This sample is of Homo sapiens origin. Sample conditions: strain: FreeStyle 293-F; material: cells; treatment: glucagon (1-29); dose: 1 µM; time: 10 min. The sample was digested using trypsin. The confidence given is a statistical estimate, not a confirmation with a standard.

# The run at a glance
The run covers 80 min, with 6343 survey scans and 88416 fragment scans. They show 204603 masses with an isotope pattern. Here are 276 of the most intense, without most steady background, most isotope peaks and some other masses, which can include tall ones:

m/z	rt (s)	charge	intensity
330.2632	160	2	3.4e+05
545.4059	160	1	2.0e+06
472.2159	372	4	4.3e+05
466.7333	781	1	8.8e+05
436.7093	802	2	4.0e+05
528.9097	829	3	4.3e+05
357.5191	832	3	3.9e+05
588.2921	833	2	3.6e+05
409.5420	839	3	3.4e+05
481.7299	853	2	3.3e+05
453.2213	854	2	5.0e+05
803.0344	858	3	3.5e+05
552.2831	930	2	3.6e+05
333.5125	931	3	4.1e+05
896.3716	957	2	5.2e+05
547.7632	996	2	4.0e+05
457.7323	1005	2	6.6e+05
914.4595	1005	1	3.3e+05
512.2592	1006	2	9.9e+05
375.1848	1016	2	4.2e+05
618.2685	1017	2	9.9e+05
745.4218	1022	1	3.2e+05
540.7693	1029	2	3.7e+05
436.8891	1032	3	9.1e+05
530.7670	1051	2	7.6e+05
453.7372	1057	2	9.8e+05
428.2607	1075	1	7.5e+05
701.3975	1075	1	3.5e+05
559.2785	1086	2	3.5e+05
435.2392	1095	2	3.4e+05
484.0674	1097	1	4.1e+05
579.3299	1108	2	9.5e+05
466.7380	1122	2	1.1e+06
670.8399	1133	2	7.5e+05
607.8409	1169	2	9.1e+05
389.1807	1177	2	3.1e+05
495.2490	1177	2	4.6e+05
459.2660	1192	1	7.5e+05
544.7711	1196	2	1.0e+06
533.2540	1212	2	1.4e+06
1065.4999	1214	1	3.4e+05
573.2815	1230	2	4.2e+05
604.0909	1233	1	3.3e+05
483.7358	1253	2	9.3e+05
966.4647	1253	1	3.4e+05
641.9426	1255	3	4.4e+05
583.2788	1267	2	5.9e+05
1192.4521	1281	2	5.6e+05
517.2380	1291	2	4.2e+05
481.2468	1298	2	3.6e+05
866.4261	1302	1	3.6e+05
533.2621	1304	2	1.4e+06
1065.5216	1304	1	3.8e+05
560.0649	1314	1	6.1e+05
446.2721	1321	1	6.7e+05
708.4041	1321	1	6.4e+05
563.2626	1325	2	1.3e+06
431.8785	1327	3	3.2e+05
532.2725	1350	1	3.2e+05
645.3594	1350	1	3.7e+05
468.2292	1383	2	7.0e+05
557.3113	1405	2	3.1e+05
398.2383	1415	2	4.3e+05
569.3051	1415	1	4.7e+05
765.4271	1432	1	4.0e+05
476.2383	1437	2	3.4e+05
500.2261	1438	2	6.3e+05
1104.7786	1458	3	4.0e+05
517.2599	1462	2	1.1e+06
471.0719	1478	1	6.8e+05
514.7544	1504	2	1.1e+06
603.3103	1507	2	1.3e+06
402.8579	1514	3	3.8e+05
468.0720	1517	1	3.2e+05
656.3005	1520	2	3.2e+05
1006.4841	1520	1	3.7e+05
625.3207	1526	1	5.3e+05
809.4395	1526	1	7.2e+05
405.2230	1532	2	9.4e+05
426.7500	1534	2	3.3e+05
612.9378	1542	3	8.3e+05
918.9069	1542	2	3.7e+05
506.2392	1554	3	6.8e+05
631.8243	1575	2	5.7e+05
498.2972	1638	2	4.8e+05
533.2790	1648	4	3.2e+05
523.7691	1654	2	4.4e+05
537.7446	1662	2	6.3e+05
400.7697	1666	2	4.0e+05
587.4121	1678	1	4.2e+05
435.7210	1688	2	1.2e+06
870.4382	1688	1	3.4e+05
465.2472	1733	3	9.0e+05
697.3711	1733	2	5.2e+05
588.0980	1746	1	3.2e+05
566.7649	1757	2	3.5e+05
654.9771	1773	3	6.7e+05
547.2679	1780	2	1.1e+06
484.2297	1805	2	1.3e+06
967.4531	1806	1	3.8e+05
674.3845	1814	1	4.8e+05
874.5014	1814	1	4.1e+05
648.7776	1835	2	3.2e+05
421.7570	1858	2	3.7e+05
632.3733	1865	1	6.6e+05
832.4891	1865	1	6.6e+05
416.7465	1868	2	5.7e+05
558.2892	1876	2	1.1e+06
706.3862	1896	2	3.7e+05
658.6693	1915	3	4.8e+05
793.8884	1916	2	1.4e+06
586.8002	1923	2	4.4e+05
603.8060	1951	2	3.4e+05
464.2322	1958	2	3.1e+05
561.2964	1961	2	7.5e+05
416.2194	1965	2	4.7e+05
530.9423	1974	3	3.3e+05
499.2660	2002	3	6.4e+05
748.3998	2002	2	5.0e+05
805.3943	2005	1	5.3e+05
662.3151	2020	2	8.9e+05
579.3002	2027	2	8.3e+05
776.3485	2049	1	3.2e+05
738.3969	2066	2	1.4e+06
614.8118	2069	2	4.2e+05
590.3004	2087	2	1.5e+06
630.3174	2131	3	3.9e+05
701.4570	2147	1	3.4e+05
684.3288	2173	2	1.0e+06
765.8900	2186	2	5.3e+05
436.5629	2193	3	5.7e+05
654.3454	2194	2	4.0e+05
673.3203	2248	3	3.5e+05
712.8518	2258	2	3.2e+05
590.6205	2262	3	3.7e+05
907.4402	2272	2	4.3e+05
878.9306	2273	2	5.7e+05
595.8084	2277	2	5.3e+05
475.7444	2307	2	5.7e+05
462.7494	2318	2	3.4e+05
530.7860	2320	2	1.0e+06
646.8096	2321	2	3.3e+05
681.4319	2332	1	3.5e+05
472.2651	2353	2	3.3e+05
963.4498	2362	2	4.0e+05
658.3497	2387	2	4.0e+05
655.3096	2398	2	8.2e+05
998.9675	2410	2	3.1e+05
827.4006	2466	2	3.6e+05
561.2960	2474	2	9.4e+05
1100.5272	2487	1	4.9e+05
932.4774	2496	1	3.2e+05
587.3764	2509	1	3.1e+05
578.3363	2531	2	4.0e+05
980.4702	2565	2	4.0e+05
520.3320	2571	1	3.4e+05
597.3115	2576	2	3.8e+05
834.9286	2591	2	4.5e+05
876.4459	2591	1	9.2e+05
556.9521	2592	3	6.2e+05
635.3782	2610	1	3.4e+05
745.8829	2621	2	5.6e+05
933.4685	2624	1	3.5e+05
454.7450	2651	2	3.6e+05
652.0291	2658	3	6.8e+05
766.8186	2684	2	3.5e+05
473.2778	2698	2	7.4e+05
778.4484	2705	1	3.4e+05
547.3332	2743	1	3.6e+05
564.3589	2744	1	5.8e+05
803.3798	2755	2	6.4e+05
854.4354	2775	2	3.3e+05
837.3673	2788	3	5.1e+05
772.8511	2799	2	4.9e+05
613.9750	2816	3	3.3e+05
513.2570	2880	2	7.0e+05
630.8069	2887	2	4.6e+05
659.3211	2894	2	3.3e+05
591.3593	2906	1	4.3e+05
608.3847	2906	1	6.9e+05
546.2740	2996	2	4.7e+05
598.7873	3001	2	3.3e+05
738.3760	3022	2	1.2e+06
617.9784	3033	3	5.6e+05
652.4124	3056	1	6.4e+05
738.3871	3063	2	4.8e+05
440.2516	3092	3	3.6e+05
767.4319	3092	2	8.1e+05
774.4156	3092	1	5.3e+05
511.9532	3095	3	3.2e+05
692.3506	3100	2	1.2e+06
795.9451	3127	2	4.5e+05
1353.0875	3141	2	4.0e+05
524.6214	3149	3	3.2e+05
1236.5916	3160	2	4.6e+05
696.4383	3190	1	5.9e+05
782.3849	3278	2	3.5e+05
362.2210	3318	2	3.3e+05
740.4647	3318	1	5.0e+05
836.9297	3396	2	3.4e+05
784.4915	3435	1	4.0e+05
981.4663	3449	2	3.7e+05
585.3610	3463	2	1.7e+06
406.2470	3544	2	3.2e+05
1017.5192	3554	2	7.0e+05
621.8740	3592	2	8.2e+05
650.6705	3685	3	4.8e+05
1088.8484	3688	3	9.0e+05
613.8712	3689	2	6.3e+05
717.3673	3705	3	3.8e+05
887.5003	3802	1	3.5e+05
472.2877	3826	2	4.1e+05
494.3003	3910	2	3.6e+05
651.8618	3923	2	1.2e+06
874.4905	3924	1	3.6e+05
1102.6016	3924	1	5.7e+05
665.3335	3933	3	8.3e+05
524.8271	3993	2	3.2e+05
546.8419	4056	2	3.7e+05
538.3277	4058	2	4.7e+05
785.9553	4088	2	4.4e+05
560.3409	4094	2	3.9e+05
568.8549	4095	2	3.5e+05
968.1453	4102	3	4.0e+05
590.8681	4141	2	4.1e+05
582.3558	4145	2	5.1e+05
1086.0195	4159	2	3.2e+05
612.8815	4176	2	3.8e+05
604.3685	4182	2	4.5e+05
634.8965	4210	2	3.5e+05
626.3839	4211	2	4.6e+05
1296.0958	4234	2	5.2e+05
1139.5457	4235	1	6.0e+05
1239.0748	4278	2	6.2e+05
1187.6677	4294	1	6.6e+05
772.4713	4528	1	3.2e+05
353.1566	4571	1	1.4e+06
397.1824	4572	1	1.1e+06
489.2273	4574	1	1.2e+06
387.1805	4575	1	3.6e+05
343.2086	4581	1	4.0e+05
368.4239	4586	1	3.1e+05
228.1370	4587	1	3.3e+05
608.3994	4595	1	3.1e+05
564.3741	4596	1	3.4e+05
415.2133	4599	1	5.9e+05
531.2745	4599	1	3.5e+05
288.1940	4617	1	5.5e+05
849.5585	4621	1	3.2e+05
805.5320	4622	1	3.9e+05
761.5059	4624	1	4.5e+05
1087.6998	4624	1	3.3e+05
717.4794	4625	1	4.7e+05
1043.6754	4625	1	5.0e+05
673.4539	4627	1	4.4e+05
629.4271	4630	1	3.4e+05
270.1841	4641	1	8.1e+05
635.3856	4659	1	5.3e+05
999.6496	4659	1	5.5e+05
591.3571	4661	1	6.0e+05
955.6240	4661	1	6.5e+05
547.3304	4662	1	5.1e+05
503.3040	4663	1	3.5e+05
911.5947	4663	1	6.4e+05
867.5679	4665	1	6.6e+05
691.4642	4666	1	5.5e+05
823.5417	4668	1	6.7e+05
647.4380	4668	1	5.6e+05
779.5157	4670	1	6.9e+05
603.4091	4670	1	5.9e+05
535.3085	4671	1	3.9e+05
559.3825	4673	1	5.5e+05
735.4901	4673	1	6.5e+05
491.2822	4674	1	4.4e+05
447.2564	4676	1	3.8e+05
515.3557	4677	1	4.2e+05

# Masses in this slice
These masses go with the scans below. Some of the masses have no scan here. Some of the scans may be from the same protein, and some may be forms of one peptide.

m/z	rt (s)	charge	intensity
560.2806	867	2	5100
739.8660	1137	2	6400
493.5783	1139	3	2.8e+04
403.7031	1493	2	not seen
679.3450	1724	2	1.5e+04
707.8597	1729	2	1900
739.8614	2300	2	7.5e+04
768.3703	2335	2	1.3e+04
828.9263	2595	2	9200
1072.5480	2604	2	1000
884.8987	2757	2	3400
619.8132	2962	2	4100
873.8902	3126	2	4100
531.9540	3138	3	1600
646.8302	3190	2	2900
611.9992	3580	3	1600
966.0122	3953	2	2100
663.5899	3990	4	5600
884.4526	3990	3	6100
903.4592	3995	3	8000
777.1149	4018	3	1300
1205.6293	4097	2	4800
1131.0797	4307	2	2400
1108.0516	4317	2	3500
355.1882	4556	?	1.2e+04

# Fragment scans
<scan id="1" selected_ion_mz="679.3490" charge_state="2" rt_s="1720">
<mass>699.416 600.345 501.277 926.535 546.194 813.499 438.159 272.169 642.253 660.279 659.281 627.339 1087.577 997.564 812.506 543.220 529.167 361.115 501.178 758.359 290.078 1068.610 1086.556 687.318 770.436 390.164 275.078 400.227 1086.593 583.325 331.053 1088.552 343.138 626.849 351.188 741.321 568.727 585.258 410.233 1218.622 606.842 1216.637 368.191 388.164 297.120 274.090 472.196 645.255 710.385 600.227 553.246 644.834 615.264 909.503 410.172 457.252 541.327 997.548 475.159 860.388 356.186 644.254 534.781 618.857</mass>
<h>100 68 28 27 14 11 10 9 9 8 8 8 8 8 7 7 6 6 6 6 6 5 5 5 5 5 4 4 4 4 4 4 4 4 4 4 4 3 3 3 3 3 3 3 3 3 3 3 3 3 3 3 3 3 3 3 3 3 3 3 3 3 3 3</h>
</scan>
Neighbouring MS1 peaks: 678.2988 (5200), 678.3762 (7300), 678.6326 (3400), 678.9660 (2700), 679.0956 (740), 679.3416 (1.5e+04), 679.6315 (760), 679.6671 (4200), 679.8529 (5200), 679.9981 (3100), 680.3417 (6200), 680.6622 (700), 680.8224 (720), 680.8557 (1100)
Best hit: AAEC[+57.0215]NIVVTQPR - 0.99
Labelled peaks: 272.169 = y(2)+, 275.078 = int(C[+57.0215]N), 290.078 = int(EC[+57.0215]), 361.115 = int(AEC[+57.0215]), 388.164 = int(C[+57.0215]NI), 400.227 = y(3)+, 475.159 = int(AEC[+57.0215]N), 501.277 = y(4)+, 529.167 = b(5)-NH3+, 534.781 = y(9)-H2O++, 546.194 = b(5)+, 583.325 = y(5)-NH3+, 600.345 = y(5)+, 642.253 = b(6)-NH3+, 659.281 = b(6)+, 699.416 = y(6)+, 741.321 = b(7)-NH3+, 758.359 = b(7)+, 812.506 = y(7)+, 909.503 = y(8)-NH3+, 926.535 = y(8)+, 1086.556 = y(9)+

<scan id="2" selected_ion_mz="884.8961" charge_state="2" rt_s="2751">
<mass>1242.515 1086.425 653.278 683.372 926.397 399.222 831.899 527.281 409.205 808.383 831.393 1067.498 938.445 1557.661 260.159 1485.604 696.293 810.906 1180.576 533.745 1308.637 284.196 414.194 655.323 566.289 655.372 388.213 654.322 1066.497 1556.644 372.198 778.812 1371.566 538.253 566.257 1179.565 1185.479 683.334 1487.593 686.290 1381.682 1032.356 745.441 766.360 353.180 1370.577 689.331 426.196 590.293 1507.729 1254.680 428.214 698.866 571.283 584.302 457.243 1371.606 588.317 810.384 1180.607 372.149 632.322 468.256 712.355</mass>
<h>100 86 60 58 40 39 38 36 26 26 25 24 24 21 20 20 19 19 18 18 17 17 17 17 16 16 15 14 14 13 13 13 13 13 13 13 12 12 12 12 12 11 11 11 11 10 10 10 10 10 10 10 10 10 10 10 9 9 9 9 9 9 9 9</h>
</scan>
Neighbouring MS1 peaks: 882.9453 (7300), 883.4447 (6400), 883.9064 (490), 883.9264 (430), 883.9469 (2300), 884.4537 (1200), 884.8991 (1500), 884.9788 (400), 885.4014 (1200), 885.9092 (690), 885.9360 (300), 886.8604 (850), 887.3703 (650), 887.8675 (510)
Best hit: VLADQGVC[+57.0215]C[+57.0215]IDEFDK - 0.99
Labelled peaks: 284.196 = b(3)+, 372.149 = int(ADQG), 399.222 = b(4)+, 409.205 = y(3)+, 428.214 = int(LADQ), 527.281 = b(5)+, 538.253 = y(4)+, 566.289 = b(6)-H2O+, 584.302 = b(6)+, 653.278 = y(5)+, 683.372 = b(7)+, 766.360 = y(6)+, 778.812 = y(13)++, 926.397 = y(7)+, 1086.425 = y(8)+, 1185.479 = y(9)+, 1242.515 = y(10)+, 1370.577 = y(11)+, 1485.604 = y(12)+, 1556.644 = y(13)+

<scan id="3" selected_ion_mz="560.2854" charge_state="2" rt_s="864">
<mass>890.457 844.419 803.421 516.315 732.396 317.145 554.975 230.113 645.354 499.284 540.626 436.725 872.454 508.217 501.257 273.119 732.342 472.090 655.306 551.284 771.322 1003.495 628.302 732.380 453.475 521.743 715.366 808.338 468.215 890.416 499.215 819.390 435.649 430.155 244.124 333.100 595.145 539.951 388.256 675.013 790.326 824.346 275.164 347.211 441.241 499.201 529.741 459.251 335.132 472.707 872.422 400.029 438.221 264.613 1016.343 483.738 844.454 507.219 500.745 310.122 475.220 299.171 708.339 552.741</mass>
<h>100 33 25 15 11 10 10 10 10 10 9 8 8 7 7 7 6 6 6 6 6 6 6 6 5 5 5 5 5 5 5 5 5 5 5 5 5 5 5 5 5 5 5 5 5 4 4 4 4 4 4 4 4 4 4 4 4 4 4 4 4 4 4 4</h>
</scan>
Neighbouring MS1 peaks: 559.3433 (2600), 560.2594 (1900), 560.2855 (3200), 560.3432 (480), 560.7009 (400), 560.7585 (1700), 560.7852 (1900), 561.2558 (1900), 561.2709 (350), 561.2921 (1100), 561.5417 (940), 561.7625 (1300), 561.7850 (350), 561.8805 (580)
Best hit: TQSASEQGLAK - 0.99
Labelled peaks: 230.113 = b(2)+, 299.171 = int(QGL), 317.145 = b(3)+, 388.256 = y(4)+, 436.725 = y(9)-H2O++, 475.220 = b(5)+, 499.284 = y(5)-NH3+, 516.315 = y(5)+, 551.284 = parent-H2O++, 645.354 = y(6)+, 715.366 = y(7)-NH3+, 732.396 = y(7)+, 771.322 = b(8)-H2O+, 803.421 = y(8)+, 872.454 = y(9)-H2O+, 890.457 = y(9)+

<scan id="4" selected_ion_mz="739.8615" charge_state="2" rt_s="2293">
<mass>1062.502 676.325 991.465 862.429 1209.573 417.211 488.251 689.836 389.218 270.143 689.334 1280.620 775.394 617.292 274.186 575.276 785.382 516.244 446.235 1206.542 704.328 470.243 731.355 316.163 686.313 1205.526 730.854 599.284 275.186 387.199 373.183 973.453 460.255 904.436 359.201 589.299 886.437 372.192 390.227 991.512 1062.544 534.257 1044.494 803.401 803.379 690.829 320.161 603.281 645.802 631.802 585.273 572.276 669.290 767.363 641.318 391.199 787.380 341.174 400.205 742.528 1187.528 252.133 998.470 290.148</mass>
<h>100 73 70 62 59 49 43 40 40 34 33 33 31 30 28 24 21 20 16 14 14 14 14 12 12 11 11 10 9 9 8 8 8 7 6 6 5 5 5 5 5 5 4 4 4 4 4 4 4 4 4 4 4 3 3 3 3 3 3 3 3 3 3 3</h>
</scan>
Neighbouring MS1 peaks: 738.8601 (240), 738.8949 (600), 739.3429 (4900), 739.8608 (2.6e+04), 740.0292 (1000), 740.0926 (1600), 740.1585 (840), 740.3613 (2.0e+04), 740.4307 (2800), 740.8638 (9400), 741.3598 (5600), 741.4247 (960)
Best hit: TPAFAESVTEGDVR - 0.99
Labelled peaks: 252.133 = b(3)-H2O+, 270.143 = b(3)+, 274.186 = y(2)+, 290.148 = int(AFA), 316.163 = int(PAF), 372.192 = y(3)-NH3+, 389.218 = y(3)+, 417.211 = b(4)+, 446.235 = y(4)+, 460.255 = a(5)+, 470.243 = b(5)-H2O+, 488.251 = b(5)+, 516.244 = int(PAFAE), 575.276 = y(5)+, 589.299 = a(6)+, 599.284 = b(6)-H2O+, 617.292 = b(6)+, 631.802 = y(12)-H2O++, 676.325 = y(6)+, 686.313 = b(7)-H2O+, 689.334 = y(13)++, 689.836 = y(13)++ isotope, 704.328 = b(7)+, 730.854 = parent-H2O++, 731.355 = parent-NH3++, 775.394 = y(7)+, 785.382 = b(8)-H2O+, 803.401 = b(8)+, 862.429 = y(8)+, 886.437 = b(9)-H2O+, 904.436 = b(9)+, 973.453 = y(9)-H2O+, 991.465 = y(9)+, 1044.494 = y(10)-H2O+, 1062.502 = y(10)+, 1187.528 = b(12)-H2O+, 1205.526 = b(12)+, 1209.573 = y(11)+, 1280.620 = y(12)+

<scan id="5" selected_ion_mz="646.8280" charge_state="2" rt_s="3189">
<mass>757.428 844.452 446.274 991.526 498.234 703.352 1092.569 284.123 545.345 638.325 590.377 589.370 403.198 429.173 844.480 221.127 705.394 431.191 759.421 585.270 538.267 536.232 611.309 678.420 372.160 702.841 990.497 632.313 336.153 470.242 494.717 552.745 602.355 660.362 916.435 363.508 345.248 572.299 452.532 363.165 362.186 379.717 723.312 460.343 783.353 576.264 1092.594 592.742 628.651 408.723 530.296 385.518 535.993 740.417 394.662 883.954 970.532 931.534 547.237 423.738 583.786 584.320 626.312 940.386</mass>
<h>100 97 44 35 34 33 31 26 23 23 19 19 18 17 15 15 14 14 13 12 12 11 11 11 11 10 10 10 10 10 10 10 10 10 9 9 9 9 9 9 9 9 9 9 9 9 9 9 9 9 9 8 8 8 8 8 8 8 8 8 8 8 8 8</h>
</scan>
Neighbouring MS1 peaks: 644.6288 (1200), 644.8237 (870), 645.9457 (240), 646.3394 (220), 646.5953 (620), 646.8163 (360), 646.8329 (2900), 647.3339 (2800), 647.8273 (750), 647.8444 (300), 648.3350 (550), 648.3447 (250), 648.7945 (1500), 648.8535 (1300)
Best hit: AETFSPDVWIK - 0.99
Labelled peaks: 284.123 = b(3)-H2O+, 336.153 = int(TFS), 431.191 = b(4)-H2O+, 446.274 = y(3)+, 498.234 = int(PDVW), 536.232 = b(5)+, 538.267 = y(9)-NH3++, 545.345 = y(4)+, 611.309 = y(10)++, 638.325 = parent-NH3++, 660.362 = y(5)+, 757.428 = y(6)+, 844.452 = y(7)+, 991.526 = y(8)+, 1092.569 = y(9)+

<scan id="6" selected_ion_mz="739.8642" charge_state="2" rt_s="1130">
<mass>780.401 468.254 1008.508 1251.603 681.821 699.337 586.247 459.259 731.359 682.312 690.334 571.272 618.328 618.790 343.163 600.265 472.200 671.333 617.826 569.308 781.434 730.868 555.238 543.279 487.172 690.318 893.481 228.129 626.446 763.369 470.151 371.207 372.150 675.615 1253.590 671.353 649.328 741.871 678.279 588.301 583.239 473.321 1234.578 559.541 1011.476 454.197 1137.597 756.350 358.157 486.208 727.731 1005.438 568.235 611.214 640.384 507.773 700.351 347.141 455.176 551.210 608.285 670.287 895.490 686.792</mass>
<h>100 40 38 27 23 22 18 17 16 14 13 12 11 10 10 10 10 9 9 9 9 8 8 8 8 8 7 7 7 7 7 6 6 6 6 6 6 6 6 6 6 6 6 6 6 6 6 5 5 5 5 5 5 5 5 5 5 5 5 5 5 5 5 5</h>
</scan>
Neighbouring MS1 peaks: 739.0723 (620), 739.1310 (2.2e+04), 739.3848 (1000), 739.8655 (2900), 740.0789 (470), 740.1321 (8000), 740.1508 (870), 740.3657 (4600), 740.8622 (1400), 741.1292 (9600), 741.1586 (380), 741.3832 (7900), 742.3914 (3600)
Best hit: VQDQDLPNTPHSK - 0.99
Labelled peaks: 343.163 = b(3)+, 371.207 = y(3)+, 372.150 = int(QDQ), 454.197 = b(4)-NH3+, 468.254 = y(4)+, 568.235 = b(5)-H2O+, 569.308 = y(5)+, 586.247 = b(5)+, 671.333 = a(6)+, 681.821 = y(12)-NH3++, 682.312 = b(6)-NH3+, 690.334 = y(12)++, 699.337 = b(6)+, 730.868 = parent-H2O++, 731.359 = parent-NH3++, 763.369 = y(7)-NH3+, 780.401 = y(7)+, 893.481 = y(8)+, 1008.508 = y(9)+, 1011.476 = b(9)+, 1234.578 = y(11)-NH3+, 1251.603 = y(11)+

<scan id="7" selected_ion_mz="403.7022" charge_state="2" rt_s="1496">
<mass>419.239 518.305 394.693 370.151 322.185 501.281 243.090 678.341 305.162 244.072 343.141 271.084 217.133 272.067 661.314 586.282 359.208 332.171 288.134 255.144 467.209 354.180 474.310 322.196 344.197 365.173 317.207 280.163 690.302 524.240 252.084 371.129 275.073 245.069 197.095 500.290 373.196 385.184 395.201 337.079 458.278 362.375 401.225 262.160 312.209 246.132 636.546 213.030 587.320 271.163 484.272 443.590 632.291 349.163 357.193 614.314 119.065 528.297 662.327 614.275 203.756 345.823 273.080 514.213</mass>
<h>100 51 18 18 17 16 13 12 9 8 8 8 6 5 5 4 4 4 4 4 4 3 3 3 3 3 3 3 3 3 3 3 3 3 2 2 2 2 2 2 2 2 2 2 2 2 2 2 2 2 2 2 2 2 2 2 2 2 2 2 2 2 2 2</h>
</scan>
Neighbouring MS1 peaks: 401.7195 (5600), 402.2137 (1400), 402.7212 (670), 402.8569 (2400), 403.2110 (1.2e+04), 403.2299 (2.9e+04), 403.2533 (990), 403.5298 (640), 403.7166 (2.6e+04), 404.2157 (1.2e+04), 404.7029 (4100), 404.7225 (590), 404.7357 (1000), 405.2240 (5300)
Best hit: no peptide assigned

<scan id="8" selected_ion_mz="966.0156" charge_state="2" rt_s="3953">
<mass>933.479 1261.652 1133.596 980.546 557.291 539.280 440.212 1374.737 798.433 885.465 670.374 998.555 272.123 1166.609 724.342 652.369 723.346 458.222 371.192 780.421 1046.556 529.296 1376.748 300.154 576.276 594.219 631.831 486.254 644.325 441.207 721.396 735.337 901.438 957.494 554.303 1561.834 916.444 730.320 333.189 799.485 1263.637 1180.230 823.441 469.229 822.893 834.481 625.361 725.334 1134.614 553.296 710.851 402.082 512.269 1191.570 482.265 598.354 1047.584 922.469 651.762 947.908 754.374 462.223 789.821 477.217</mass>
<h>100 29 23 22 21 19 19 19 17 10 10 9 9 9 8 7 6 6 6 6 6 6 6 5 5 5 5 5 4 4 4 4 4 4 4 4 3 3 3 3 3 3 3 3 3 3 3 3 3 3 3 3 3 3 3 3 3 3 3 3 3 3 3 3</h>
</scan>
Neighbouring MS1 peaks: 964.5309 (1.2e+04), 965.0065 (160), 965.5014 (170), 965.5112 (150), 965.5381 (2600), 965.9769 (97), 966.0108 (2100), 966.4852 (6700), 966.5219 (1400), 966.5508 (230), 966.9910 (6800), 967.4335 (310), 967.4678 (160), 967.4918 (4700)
Best hit: AEAVSVIQSIPIFNETGR - 0.99
Labelled peaks: 272.123 = b(3)+, 300.154 = int(EAV), 333.189 = y(3)+, 371.192 = b(4)+, 440.212 = b(5)-H2O+, 458.222 = b(5)+, 462.223 = y(4)+, 529.296 = a(6)+, 539.280 = b(6)-H2O+, 557.291 = b(6)+, 576.276 = y(5)+, 652.369 = b(7)-H2O+, 670.374 = b(7)+, 723.346 = y(6)+, 780.421 = b(8)-H2O+, 798.433 = b(8)+, 885.465 = b(9)+, 916.444 = y(8)-NH3+, 933.479 = y(8)+, 957.494 = parent-NH3++, 980.546 = b(10)-H2O+, 998.555 = b(10)+, 1046.556 = y(9)+, 1133.596 = y(10)+, 1261.652 = y(11)+, 1374.737 = y(12)+

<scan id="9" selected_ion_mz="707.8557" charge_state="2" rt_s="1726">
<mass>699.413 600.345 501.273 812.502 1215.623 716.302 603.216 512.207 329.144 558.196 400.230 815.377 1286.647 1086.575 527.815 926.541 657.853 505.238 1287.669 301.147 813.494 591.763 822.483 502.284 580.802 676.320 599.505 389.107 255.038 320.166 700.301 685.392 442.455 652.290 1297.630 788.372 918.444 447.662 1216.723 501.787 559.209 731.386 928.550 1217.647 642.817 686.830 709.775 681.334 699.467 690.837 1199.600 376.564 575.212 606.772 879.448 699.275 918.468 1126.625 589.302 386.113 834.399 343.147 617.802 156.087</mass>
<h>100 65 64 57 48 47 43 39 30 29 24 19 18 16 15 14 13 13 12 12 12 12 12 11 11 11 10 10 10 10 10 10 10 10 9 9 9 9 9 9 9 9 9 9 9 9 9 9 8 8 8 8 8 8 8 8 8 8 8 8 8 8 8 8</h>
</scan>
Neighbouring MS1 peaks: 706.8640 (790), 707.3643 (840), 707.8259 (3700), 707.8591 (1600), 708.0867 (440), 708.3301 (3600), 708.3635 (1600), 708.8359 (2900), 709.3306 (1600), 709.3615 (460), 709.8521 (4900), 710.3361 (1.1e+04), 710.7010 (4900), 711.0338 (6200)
Relative to scan 1, this peptide measures about 57.01 Da heavier. Recurring here: scan 1's y(3)+, y(4)+, y(5)+, y(6)+, y(7)+, y(8)+ and y(9)+. Moved by the same mass: scan 1's b(5)+ to 603.216, b(6)+ to 716.302, b(7)+ to 815.377.
Best hit: [+57.0215]-AAEC[+57.0215]NIVVTQPR - 0.90
Labelled peaks: 301.147 = a(3)+, 329.144 = b(3)+, 400.230 = y(3)+, 501.273 = y(4)+, 600.345 = y(5)+, 603.216 = b(5)+, 699.275 = b(6)-NH3+, 699.413 = y(6)+, 716.302 = b(6)+, 812.502 = y(7)+, 815.377 = b(7)+, 926.541 = y(8)+, 1086.575 = y(9)+, 1215.623 = y(10)+, 1286.647 = y(11)+

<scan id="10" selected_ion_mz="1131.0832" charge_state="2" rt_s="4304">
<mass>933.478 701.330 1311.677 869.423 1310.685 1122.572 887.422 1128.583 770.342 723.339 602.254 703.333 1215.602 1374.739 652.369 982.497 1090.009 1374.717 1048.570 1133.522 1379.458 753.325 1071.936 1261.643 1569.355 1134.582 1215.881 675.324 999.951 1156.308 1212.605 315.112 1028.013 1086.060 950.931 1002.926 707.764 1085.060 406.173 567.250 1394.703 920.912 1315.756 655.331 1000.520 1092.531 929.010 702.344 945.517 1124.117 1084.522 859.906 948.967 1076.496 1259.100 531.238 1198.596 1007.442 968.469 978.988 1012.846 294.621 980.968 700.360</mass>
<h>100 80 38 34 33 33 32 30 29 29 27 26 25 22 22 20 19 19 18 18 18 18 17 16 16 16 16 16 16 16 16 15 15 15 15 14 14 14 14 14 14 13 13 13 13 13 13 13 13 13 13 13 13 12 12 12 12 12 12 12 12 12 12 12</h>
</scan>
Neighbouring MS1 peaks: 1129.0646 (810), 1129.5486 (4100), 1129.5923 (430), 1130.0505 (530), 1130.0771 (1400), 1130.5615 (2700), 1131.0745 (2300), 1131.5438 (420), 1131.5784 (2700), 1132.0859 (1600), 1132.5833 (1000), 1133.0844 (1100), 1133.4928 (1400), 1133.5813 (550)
Against scan 8, the neutral mass is about 330.14 Da heavier. The peaks in common include scan 8's y(6)+, y(8)+, y(11)+ and y(12)+. Moved by the same mass: scan 8's b(3)+ to 602.254 (b(6)+ here), b(4)+ to 701.330 (b(7)+ here), b(6)+ to 887.422 (b(9)+ here), b(7)+ to 1000.520 (b(10)+ here), b(8)+ to 1128.583 (b(11)+ here).
Best hit: GC[+57.0215]LAEAVSVIQSIPIFNETGR - 0.70 / anything else - 0.30
Labelled peaks: 602.254 = b(6)+, 701.330 = b(7)+, 702.344 = int(PIFNET), 723.339 = y(6)+, 770.342 = b(8)-H2O+, 869.423 = b(9)-H2O+, 887.422 = b(9)+, 933.478 = y(8)+, 982.497 = b(10)-H2O+, 1000.520 = b(10)+, 1122.572 = parent-NH3++, 1128.583 = b(11)+, 1198.596 = b(12)-NH3+, 1215.602 = b(12)+, 1261.643 = y(11)+, 1310.685 = b(13)-H2O+, 1311.677 = b(13)-NH3+, 1374.739 = y(12)+

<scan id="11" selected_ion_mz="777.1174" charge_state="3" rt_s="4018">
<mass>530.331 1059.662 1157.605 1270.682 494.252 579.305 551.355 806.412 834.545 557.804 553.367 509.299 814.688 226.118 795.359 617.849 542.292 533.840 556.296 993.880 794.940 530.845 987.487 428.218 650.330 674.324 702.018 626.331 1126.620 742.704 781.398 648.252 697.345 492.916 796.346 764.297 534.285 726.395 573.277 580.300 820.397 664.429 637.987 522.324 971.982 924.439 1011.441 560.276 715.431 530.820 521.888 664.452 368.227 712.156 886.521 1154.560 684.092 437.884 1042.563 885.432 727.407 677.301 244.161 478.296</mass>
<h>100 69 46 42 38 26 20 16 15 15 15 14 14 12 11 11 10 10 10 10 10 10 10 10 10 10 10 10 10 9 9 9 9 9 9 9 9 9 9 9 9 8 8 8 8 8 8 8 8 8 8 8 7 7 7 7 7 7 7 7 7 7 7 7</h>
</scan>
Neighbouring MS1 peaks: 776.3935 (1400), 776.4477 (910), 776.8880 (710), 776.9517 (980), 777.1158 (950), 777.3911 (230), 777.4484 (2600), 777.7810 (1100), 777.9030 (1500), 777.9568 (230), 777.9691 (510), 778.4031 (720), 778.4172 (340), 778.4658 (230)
Best hit: unassigned

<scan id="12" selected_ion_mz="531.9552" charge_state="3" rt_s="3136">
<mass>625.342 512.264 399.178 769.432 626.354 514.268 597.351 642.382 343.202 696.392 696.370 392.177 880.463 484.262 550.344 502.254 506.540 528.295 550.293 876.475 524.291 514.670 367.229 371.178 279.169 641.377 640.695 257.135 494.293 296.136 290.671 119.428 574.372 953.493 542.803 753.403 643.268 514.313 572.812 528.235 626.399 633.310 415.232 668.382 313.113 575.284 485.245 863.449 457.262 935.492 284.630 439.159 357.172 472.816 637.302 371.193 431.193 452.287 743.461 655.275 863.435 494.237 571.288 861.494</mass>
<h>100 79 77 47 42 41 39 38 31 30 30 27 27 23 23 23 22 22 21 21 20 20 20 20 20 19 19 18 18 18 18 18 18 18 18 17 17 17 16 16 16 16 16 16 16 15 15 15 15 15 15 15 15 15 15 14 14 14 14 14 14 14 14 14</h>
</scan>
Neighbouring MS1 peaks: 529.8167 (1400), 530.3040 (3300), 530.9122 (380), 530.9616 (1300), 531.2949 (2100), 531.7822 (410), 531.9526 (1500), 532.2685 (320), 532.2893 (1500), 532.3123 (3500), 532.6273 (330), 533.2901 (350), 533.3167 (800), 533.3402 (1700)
Best hit: HGGFLLAEQLFHPK - 0.95
Labelled peaks: 371.193 = int(EQL), 399.178 = b(4)+, 512.264 = b(5)+, 528.295 = y(4)+, 597.351 = a(6)+, 625.342 = b(6)+, 641.377 = y(5)+, 696.392 = b(7)+, 769.432 = y(6)+, 880.463 = y(7)-H2O+, 953.493 = b(9)+

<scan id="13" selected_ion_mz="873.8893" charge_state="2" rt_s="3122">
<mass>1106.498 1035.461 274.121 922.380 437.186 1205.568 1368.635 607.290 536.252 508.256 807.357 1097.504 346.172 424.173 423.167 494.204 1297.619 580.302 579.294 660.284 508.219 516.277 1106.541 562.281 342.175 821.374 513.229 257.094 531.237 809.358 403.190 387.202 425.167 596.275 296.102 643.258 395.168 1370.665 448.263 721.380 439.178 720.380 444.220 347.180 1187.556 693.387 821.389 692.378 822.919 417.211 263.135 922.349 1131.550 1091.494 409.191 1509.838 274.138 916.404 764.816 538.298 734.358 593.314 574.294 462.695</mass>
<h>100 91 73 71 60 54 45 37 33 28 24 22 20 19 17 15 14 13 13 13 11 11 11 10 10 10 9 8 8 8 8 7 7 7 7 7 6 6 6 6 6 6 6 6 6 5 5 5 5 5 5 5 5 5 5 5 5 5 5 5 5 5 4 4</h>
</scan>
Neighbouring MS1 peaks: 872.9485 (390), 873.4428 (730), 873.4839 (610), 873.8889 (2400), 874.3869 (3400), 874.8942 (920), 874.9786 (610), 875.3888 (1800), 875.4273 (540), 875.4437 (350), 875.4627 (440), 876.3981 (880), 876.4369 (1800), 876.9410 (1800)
Best hit: LC[+57.0215]YVALDFENEMATA - 0.55 / anything else - 0.45
Labelled peaks: 274.121 = b(2)+, 409.191 = a(3)+, 423.167 = int(C[+57.0215]YV), 437.186 = b(3)+, 494.204 = int(C[+57.0215]YVA), 508.256 = a(4)+, 536.252 = b(4)+, 579.294 = a(5)+, 607.290 = b(5)+, 692.378 = a(6)+, 720.380 = b(6)+

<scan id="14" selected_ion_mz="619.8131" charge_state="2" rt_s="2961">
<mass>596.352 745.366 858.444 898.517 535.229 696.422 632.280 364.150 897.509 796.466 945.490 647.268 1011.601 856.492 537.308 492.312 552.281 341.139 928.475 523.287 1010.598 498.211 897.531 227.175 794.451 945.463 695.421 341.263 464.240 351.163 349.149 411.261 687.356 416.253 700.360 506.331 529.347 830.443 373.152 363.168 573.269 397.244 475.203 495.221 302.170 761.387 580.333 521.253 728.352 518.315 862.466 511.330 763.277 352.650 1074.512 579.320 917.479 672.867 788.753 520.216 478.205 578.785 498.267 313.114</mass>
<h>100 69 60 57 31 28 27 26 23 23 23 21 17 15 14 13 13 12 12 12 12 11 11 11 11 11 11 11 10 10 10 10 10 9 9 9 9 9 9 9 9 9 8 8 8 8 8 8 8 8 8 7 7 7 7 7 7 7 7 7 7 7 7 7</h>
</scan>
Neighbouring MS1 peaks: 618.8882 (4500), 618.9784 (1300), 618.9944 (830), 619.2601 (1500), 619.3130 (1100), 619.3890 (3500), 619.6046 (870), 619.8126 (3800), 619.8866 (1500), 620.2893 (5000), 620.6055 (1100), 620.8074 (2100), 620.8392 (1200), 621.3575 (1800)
Best hit: GHPQDPLLSQF - 0.98
Labelled peaks: 363.168 = y(3)-H2O+, 364.150 = y(3)-NH3+, 411.261 = int(PLLS), 464.240 = b(9)-H2O++, 478.205 = int(HPQD), 535.229 = b(5)+, 632.280 = b(6)+, 745.366 = b(7)+, 858.444 = b(8)+, 945.490 = b(9)+

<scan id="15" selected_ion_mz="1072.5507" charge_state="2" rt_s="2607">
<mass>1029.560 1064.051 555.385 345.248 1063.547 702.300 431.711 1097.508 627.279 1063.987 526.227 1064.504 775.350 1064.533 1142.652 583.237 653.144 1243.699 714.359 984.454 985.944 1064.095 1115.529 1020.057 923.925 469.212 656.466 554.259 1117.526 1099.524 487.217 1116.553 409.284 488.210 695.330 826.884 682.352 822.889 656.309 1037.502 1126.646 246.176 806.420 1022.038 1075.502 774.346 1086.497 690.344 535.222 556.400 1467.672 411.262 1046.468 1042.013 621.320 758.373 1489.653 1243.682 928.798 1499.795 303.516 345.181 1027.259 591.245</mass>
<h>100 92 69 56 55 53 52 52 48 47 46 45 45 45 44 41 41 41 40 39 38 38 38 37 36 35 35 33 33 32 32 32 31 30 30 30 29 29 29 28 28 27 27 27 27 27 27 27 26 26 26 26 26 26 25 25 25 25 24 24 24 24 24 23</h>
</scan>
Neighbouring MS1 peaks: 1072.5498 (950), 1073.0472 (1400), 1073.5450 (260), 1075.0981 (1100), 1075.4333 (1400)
Best hit: GTEGAAGTGAQTLPM[+15.9949]ETPLVVK - 0.90
Labelled peaks: 345.248 = y(3)+, 411.262 = int(TPLV), 469.212 = b(6)-H2O+, 487.217 = b(6)+, 526.227 = b(7)-H2O+, 555.385 = y(5)+, 627.279 = b(8)-H2O+, 702.300 = b(9)+, 984.454 = b(12)-H2O+, 1029.560 = y(9)+, 1063.547 = parent-H2O++, 1064.051 = parent-NH3++, 1097.508 = b(13)-H2O+, 1115.529 = b(13)+, 1142.652 = y(10)+, 1243.699 = y(11)+, 1499.795 = y(14)+

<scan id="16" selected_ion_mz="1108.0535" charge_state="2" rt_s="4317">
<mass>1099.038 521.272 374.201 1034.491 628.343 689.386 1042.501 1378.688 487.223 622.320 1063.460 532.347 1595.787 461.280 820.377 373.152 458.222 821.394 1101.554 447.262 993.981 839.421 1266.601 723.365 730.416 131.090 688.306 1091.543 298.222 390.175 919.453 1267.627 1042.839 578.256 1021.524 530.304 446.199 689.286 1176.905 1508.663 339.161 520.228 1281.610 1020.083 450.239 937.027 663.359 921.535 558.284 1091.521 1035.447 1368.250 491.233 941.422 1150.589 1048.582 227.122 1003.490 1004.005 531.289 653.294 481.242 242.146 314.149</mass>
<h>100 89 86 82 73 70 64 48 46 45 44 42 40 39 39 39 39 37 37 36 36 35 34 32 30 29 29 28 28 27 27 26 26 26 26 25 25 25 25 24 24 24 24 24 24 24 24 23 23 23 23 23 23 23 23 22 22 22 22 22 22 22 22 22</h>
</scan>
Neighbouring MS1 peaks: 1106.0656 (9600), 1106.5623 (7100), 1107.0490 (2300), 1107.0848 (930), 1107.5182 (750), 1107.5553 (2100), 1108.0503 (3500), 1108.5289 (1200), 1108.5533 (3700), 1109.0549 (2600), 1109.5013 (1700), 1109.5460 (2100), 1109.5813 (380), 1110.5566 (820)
Best hit: LLAYVEGFQEDLNTTFNQL - 0.99
Labelled peaks: 374.201 = y(3)+, 390.175 = int(FNQ), 447.262 = int(LAYV), 461.280 = b(4)+, 521.272 = y(4)+, 622.320 = y(5)+, 689.386 = b(6)+, 723.365 = y(6)+, 820.377 = y(7)-NH3+, 1021.524 = b(9)+, 1099.038 = parent-H2O++, 1150.589 = b(10)+, 1378.688 = b(12)+

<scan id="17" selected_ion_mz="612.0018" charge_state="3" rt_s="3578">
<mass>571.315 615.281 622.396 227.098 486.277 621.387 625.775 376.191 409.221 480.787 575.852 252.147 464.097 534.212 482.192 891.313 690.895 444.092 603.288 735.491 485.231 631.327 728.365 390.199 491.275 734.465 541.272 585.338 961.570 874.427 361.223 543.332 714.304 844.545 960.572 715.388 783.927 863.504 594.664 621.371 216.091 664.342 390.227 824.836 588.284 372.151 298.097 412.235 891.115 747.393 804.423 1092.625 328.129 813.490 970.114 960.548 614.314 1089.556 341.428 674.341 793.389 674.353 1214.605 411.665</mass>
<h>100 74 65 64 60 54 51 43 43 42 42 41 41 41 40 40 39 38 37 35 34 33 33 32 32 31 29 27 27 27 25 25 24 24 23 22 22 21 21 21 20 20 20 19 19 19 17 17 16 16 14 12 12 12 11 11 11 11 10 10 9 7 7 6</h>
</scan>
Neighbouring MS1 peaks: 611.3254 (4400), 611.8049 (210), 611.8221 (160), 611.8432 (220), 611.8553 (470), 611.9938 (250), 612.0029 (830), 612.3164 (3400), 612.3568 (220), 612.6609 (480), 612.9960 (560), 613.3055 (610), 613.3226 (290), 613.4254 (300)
Best hit: [+57.0215]-GEQLFLEPELVIPHR - 0.25 / GE[+57.0215]QLFLEPELVIPHR - 0.05 / anything else - 0.70
Labelled peaks (best match): 372.151 = b(3)+, 480.787 = y(8)++, 485.231 = b(4)+, 615.281 = b(5)-NH3+, 621.387 = y(5)+, 728.365 = b(6)-NH3+, 734.465 = y(6)+, 863.504 = y(7)+, 874.427 = b(7)+, 960.572 = y(8)+, 961.570 = y(8)+ isotope

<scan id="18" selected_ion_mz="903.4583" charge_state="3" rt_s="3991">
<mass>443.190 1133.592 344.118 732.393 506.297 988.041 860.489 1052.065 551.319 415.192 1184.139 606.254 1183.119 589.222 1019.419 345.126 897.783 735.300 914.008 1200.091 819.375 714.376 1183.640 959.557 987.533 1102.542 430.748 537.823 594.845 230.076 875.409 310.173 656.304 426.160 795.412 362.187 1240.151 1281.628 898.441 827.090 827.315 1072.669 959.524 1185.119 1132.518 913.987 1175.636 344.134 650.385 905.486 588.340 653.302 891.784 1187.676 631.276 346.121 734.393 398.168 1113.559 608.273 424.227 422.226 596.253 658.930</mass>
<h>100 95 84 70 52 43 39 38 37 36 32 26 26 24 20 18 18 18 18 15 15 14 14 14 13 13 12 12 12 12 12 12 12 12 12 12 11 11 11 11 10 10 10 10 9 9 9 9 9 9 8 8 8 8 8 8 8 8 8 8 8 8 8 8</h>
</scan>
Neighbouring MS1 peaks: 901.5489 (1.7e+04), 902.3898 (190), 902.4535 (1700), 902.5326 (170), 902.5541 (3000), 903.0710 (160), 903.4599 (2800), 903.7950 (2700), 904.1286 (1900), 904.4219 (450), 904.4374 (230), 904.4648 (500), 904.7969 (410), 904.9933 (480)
Best hit: [+57.0215]-GDNVYEFHLEFLDLVKPEPVYK - 0.65 / GD[+57.0215]NVYEFHLEFLDLVKPEPVYK - 0.05 / anything else - 0.30
Labelled peaks (best match): 230.076 = b(2)+, 310.173 = y(2)+, 344.118 = b(3)+, 415.192 = a(4)+, 422.226 = y(7)-NH3++, 426.160 = b(4)-NH3+, 430.748 = y(7)++, 443.190 = b(4)+, 506.297 = y(4)+, 589.222 = b(5)-NH3+, 606.254 = b(5)+, 631.276 = b(10)++, 714.376 = y(6)-H2O+, 732.393 = y(6)+, 735.300 = b(6)+, 860.489 = y(7)+, 875.409 = b(14)++, 897.783 = parent-NH3+++, 905.486 = y(15)-NH3++, 914.008 = y(15)++, 959.557 = y(8)+, 987.533 = y(16)++, 1019.419 = b(8)+, 1052.065 = y(17)++, 1132.518 = b(9)+, 1133.592 = y(18)++, 1183.119 = y(19)++, 1187.676 = y(10)+, 1200.091 = b(20)++, 1240.151 = y(20)++, 1281.628 = b(21)++

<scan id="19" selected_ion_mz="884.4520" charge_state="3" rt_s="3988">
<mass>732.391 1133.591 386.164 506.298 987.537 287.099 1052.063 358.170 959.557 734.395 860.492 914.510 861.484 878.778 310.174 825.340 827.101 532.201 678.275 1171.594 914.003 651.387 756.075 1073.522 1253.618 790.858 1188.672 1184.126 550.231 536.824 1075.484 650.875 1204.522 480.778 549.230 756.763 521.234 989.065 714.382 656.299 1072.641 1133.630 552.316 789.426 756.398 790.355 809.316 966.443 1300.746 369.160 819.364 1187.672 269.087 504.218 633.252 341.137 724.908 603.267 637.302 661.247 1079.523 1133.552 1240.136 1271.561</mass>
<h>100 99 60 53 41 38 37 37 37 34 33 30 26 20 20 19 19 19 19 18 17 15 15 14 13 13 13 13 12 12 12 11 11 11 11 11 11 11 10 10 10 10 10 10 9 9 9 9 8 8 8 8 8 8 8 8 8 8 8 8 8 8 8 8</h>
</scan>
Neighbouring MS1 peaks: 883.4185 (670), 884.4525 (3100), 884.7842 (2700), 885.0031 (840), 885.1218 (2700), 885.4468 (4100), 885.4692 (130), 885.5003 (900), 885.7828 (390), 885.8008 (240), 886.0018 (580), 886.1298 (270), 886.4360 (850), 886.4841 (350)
Best hit: GDNVYEFHLEFLDLVKPEPVYK - 0.99
Labelled peaks: 269.087 = b(3)-H2O+, 287.099 = b(3)+, 310.174 = y(2)+, 358.170 = a(4)+, 386.164 = b(4)+, 506.298 = y(4)+, 521.234 = a(5)+, 532.201 = b(5)-NH3+, 536.824 = y(9)++, 549.230 = b(5)+, 650.875 = y(11)++, 661.247 = b(6)-NH3+, 678.275 = b(6)+, 714.382 = y(6)-H2O+, 732.391 = y(6)+, 790.355 = b(13)++, 790.858 = b(13)++ isotope, 825.340 = b(7)+, 827.101 = y(20)+++, 860.492 = y(7)+, 878.778 = parent-NH3+++, 914.003 = y(15)++, 914.510 = y(15)++ isotope, 959.557 = y(8)+, 987.537 = y(16)++, 1052.063 = y(17)++, 1072.641 = y(9)+, 1073.522 = b(18)++, 1075.484 = b(9)+, 1133.591 = y(18)++, 1171.594 = b(20)++, 1187.672 = y(10)+, 1204.522 = b(10)+, 1240.136 = y(20)++, 1300.746 = y(11)+

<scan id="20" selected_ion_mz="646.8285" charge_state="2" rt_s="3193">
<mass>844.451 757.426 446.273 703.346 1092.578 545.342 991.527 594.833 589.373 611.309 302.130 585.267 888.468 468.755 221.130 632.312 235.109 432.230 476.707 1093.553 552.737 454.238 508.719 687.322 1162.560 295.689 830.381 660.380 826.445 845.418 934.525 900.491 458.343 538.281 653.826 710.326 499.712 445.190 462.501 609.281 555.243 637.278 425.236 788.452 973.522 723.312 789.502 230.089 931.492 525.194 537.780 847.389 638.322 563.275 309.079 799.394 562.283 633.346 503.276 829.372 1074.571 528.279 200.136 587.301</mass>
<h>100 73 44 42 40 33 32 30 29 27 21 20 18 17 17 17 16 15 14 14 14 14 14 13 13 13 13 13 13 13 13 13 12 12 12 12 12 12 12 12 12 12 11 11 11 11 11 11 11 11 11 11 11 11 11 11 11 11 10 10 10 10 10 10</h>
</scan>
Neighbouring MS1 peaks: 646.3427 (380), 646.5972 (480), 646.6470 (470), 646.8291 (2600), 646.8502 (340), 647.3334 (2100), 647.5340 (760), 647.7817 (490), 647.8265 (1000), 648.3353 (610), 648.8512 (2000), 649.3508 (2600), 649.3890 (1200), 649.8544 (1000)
Same precursor as scan 5 and at about the same time. Shared peaks include scan 5's y(3)+, y(4)+, y(6)+, y(7)+, y(8)+, y(9)+ and y(10)++.
Best hit: AETFSPDVWIK - 0.99
Labelled peaks: 235.109 = int(FS), 302.130 = b(3)+, 446.273 = y(3)+, 537.780 = y(9)-H2O++, 538.281 = y(9)-NH3++, 545.342 = y(4)+, 611.309 = y(10)++, 638.322 = parent-NH3++, 660.380 = y(5)+, 757.426 = y(6)+, 826.445 = y(7)-H2O+, 829.372 = b(8)-H2O+, 844.451 = y(7)+, 847.389 = b(8)+, 973.522 = y(8)-H2O+, 991.527 = y(8)+, 1074.571 = y(9)-H2O+, 1092.578 = y(9)+

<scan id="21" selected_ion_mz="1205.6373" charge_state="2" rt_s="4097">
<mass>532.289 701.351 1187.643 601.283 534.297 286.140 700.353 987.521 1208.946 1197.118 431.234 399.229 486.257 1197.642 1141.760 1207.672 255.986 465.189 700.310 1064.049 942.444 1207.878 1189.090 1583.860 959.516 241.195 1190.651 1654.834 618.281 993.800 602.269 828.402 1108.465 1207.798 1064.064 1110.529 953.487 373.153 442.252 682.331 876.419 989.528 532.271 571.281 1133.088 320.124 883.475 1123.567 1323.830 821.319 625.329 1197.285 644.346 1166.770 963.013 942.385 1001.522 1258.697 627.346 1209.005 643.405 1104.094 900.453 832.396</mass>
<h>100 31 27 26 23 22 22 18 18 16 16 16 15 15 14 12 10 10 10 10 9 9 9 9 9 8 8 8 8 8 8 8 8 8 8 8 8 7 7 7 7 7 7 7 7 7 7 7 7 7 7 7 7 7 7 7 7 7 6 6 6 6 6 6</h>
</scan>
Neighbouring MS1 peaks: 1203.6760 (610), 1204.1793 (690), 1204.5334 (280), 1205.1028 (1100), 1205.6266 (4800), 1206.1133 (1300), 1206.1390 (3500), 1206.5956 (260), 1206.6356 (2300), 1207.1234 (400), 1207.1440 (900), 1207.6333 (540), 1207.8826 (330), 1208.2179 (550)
Best hit: [+57.0215]-VELSDVQNPAISITENVLHFK - 0.70 / anything else - 0.30
Labelled peaks: 286.140 = b(2)+, 399.229 = b(3)+, 431.234 = y(3)+, 486.257 = b(4)+, 601.283 = b(5)+, 643.405 = y(5)+, 682.331 = b(6)-H2O+, 700.353 = b(6)+, 828.402 = b(7)+, 942.444 = b(8)+, 963.013 = y(17)++, 987.521 = y(8)+, 1110.529 = b(10)+, 1123.567 = b(20)-H2O++, 1187.643 = y(10)+, 1197.118 = parent-NH3++

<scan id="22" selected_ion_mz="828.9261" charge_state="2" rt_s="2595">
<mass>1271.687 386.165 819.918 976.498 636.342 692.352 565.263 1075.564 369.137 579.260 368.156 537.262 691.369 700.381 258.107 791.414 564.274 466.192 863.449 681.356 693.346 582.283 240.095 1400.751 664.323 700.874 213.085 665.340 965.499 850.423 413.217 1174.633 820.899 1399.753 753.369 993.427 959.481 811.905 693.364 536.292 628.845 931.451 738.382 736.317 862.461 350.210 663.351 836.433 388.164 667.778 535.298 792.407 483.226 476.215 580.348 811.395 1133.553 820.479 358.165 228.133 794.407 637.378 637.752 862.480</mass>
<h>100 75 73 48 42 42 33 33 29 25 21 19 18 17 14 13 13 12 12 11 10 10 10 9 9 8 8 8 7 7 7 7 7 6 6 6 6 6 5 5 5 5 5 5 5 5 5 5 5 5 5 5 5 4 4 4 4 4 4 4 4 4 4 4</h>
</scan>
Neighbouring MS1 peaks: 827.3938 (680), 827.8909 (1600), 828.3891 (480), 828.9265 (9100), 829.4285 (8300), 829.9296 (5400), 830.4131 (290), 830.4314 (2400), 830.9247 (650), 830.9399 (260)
Best hit: QEQPVVNAVIDDTTK - 0.99
Labelled peaks: 240.095 = b(2)-H2O+, 258.107 = b(2)+, 358.165 = a(3)+, 368.156 = b(3)-H2O+, 369.137 = b(3)-NH3+, 386.165 = b(3)+, 466.192 = b(4)-NH3+, 483.226 = b(4)+, 564.274 = b(5)-H2O+, 565.263 = b(5)-NH3+, 579.260 = y(5)+, 580.348 = int(PVVNAV), 582.283 = b(5)+, 636.342 = y(12)++, 663.351 = b(6)-H2O+, 664.323 = b(6)-NH3+, 681.356 = b(6)+, 691.369 = y(13)-H2O++, 692.352 = y(6)+, 700.381 = y(13)++, 791.414 = y(7)+, 819.918 = parent-H2O++, 862.461 = y(8)+, 959.481 = y(9)-NH3+, 965.499 = b(9)+, 976.498 = y(9)+, 1075.564 = y(10)+, 1174.633 = y(11)+, 1271.687 = y(12)+, 1399.753 = y(13)+, 1400.751 = y(13)+ isotope

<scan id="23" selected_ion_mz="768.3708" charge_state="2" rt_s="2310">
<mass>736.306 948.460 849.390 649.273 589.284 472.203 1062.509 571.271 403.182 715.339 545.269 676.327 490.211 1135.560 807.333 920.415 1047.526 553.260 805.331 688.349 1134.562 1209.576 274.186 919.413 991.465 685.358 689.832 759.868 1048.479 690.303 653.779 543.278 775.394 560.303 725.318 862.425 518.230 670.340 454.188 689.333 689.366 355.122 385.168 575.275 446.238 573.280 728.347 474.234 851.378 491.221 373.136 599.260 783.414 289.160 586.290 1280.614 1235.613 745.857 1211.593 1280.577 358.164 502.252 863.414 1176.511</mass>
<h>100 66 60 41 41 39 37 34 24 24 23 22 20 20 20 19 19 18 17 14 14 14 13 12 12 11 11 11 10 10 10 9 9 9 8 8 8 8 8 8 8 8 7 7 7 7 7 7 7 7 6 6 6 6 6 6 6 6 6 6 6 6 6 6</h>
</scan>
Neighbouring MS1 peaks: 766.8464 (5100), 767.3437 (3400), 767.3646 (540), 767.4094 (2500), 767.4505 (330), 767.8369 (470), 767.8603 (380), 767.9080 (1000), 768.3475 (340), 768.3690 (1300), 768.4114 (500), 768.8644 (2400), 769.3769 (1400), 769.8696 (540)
Against scan 4, this peptide measures about 57.02 Da heavier. The peaks in common include scan 4's y(6)+, y(7)+, y(8)+, y(9)+, y(10)+, y(11)+, y(12)+ and y(13)++. Shifted by that mass: scan 4's b(4)+ to 474.234, b(5)+ to 545.269.
Best hit: [+57.0215]-TPAFAESVTEGDVR - 0.90
Labelled peaks: 274.186 = y(2)+, 446.238 = y(4)+, 474.234 = b(4)+, 545.269 = b(5)+, 575.275 = y(5)+, 676.327 = y(6)+, 689.333 = y(13)++, 689.832 = y(13)++ isotope, 759.868 = parent-NH3++, 775.394 = y(7)+, 862.425 = y(8)+, 991.465 = y(9)+, 1062.509 = y(10)+, 1209.576 = y(11)+, 1280.614 = y(12)+

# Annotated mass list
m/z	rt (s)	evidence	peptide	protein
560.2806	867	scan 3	TQSASEQGLAK	GEMIN4
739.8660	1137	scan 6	VQDQDLPNTPHSK	DSC1, a contaminant
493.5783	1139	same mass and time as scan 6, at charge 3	VQDQDLPNTPHSK	DSC1, a contaminant
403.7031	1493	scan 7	unknown	-
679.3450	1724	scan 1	AAEC[+57.0215]NIVVTQPR	DHX9
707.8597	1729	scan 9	[+57.0215]-AAEC[+57.0215]NIVVTQPR	DHX9
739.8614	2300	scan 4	TPAFAESVTEGDVR	DLST
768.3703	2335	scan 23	[+57.0215]-TPAFAESVTEGDVR	DLST
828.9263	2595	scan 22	QEQPVVNAVIDDTTK	DLST
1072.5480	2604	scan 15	GTEGAAGTGAQTLPM[+15.9949]ETPLVVK	SERPINA12
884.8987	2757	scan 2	VLADQGVC[+57.0215]C[+57.0215]IDEFDK	MCM7
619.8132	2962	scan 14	GHPQDPLLSQF	GEMIN4
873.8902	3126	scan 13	LC[+57.0215]YVALDFENEMATA (uncertain)	ACTC1 (or a close relative), if the peptide is right
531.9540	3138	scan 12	HGGFLLAEQLFHPK	GEMIN4
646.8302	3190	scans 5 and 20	AETFSPDVWIK	GEMIN4
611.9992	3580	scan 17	[+57.0215]-GEQLFLEPELVIPHR (only a guess)	SMPD4, if the peptide is right
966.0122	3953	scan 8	AEAVSVIQSIPIFNETGR	HACD3
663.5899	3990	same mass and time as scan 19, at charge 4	GDNVYEFHLEFLDLVKPEPVYK	HACD3
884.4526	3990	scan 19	GDNVYEFHLEFLDLVKPEPVYK	HACD3
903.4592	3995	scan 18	[+57.0215]-GDNVYEFHLEFLDLVKPEPVYK (uncertain)	HACD3, if the peptide is right
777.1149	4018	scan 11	unknown	-
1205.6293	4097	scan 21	[+57.0215]-VELSDVQNPAISITENVLHFK (uncertain)	HACD3, if the peptide is right
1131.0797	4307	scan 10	GC[+57.0215]LAEAVSVIQSIPIFNETGR (uncertain)	HACD3, if the peptide is right
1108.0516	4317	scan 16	LLAYVEGFQEDLNTTFNQL	GEMIN4
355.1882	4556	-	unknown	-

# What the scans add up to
- Scans 3, 5, 12, 14, 16 and 20: 5 peptides of Gem-associated protein 4 (GEMIN4, P57678). These scans cover residues 16-29, 172-182, 515-544 and 744-754 of its 1058 residues.
- Scans 4, 22 and 23: 2 peptides of Dihydrolipoyllysine-residue succinyltransferase component of 2-oxoglutarate dehydrogenase complex, mitochondrial (DLST, P36957). These scans cover residues 75-88 and 293-307 of its 453 residues.
- Scans 8 and 19: 2 peptides of Very-long-chain (3R)-3-hydroxyacyl-CoA dehydratase 3 (HACD3, Q9P035). These scans cover residues 51-72 and 292-309 of its 362 residues. Scans 10, 18 and 21 may belong here too.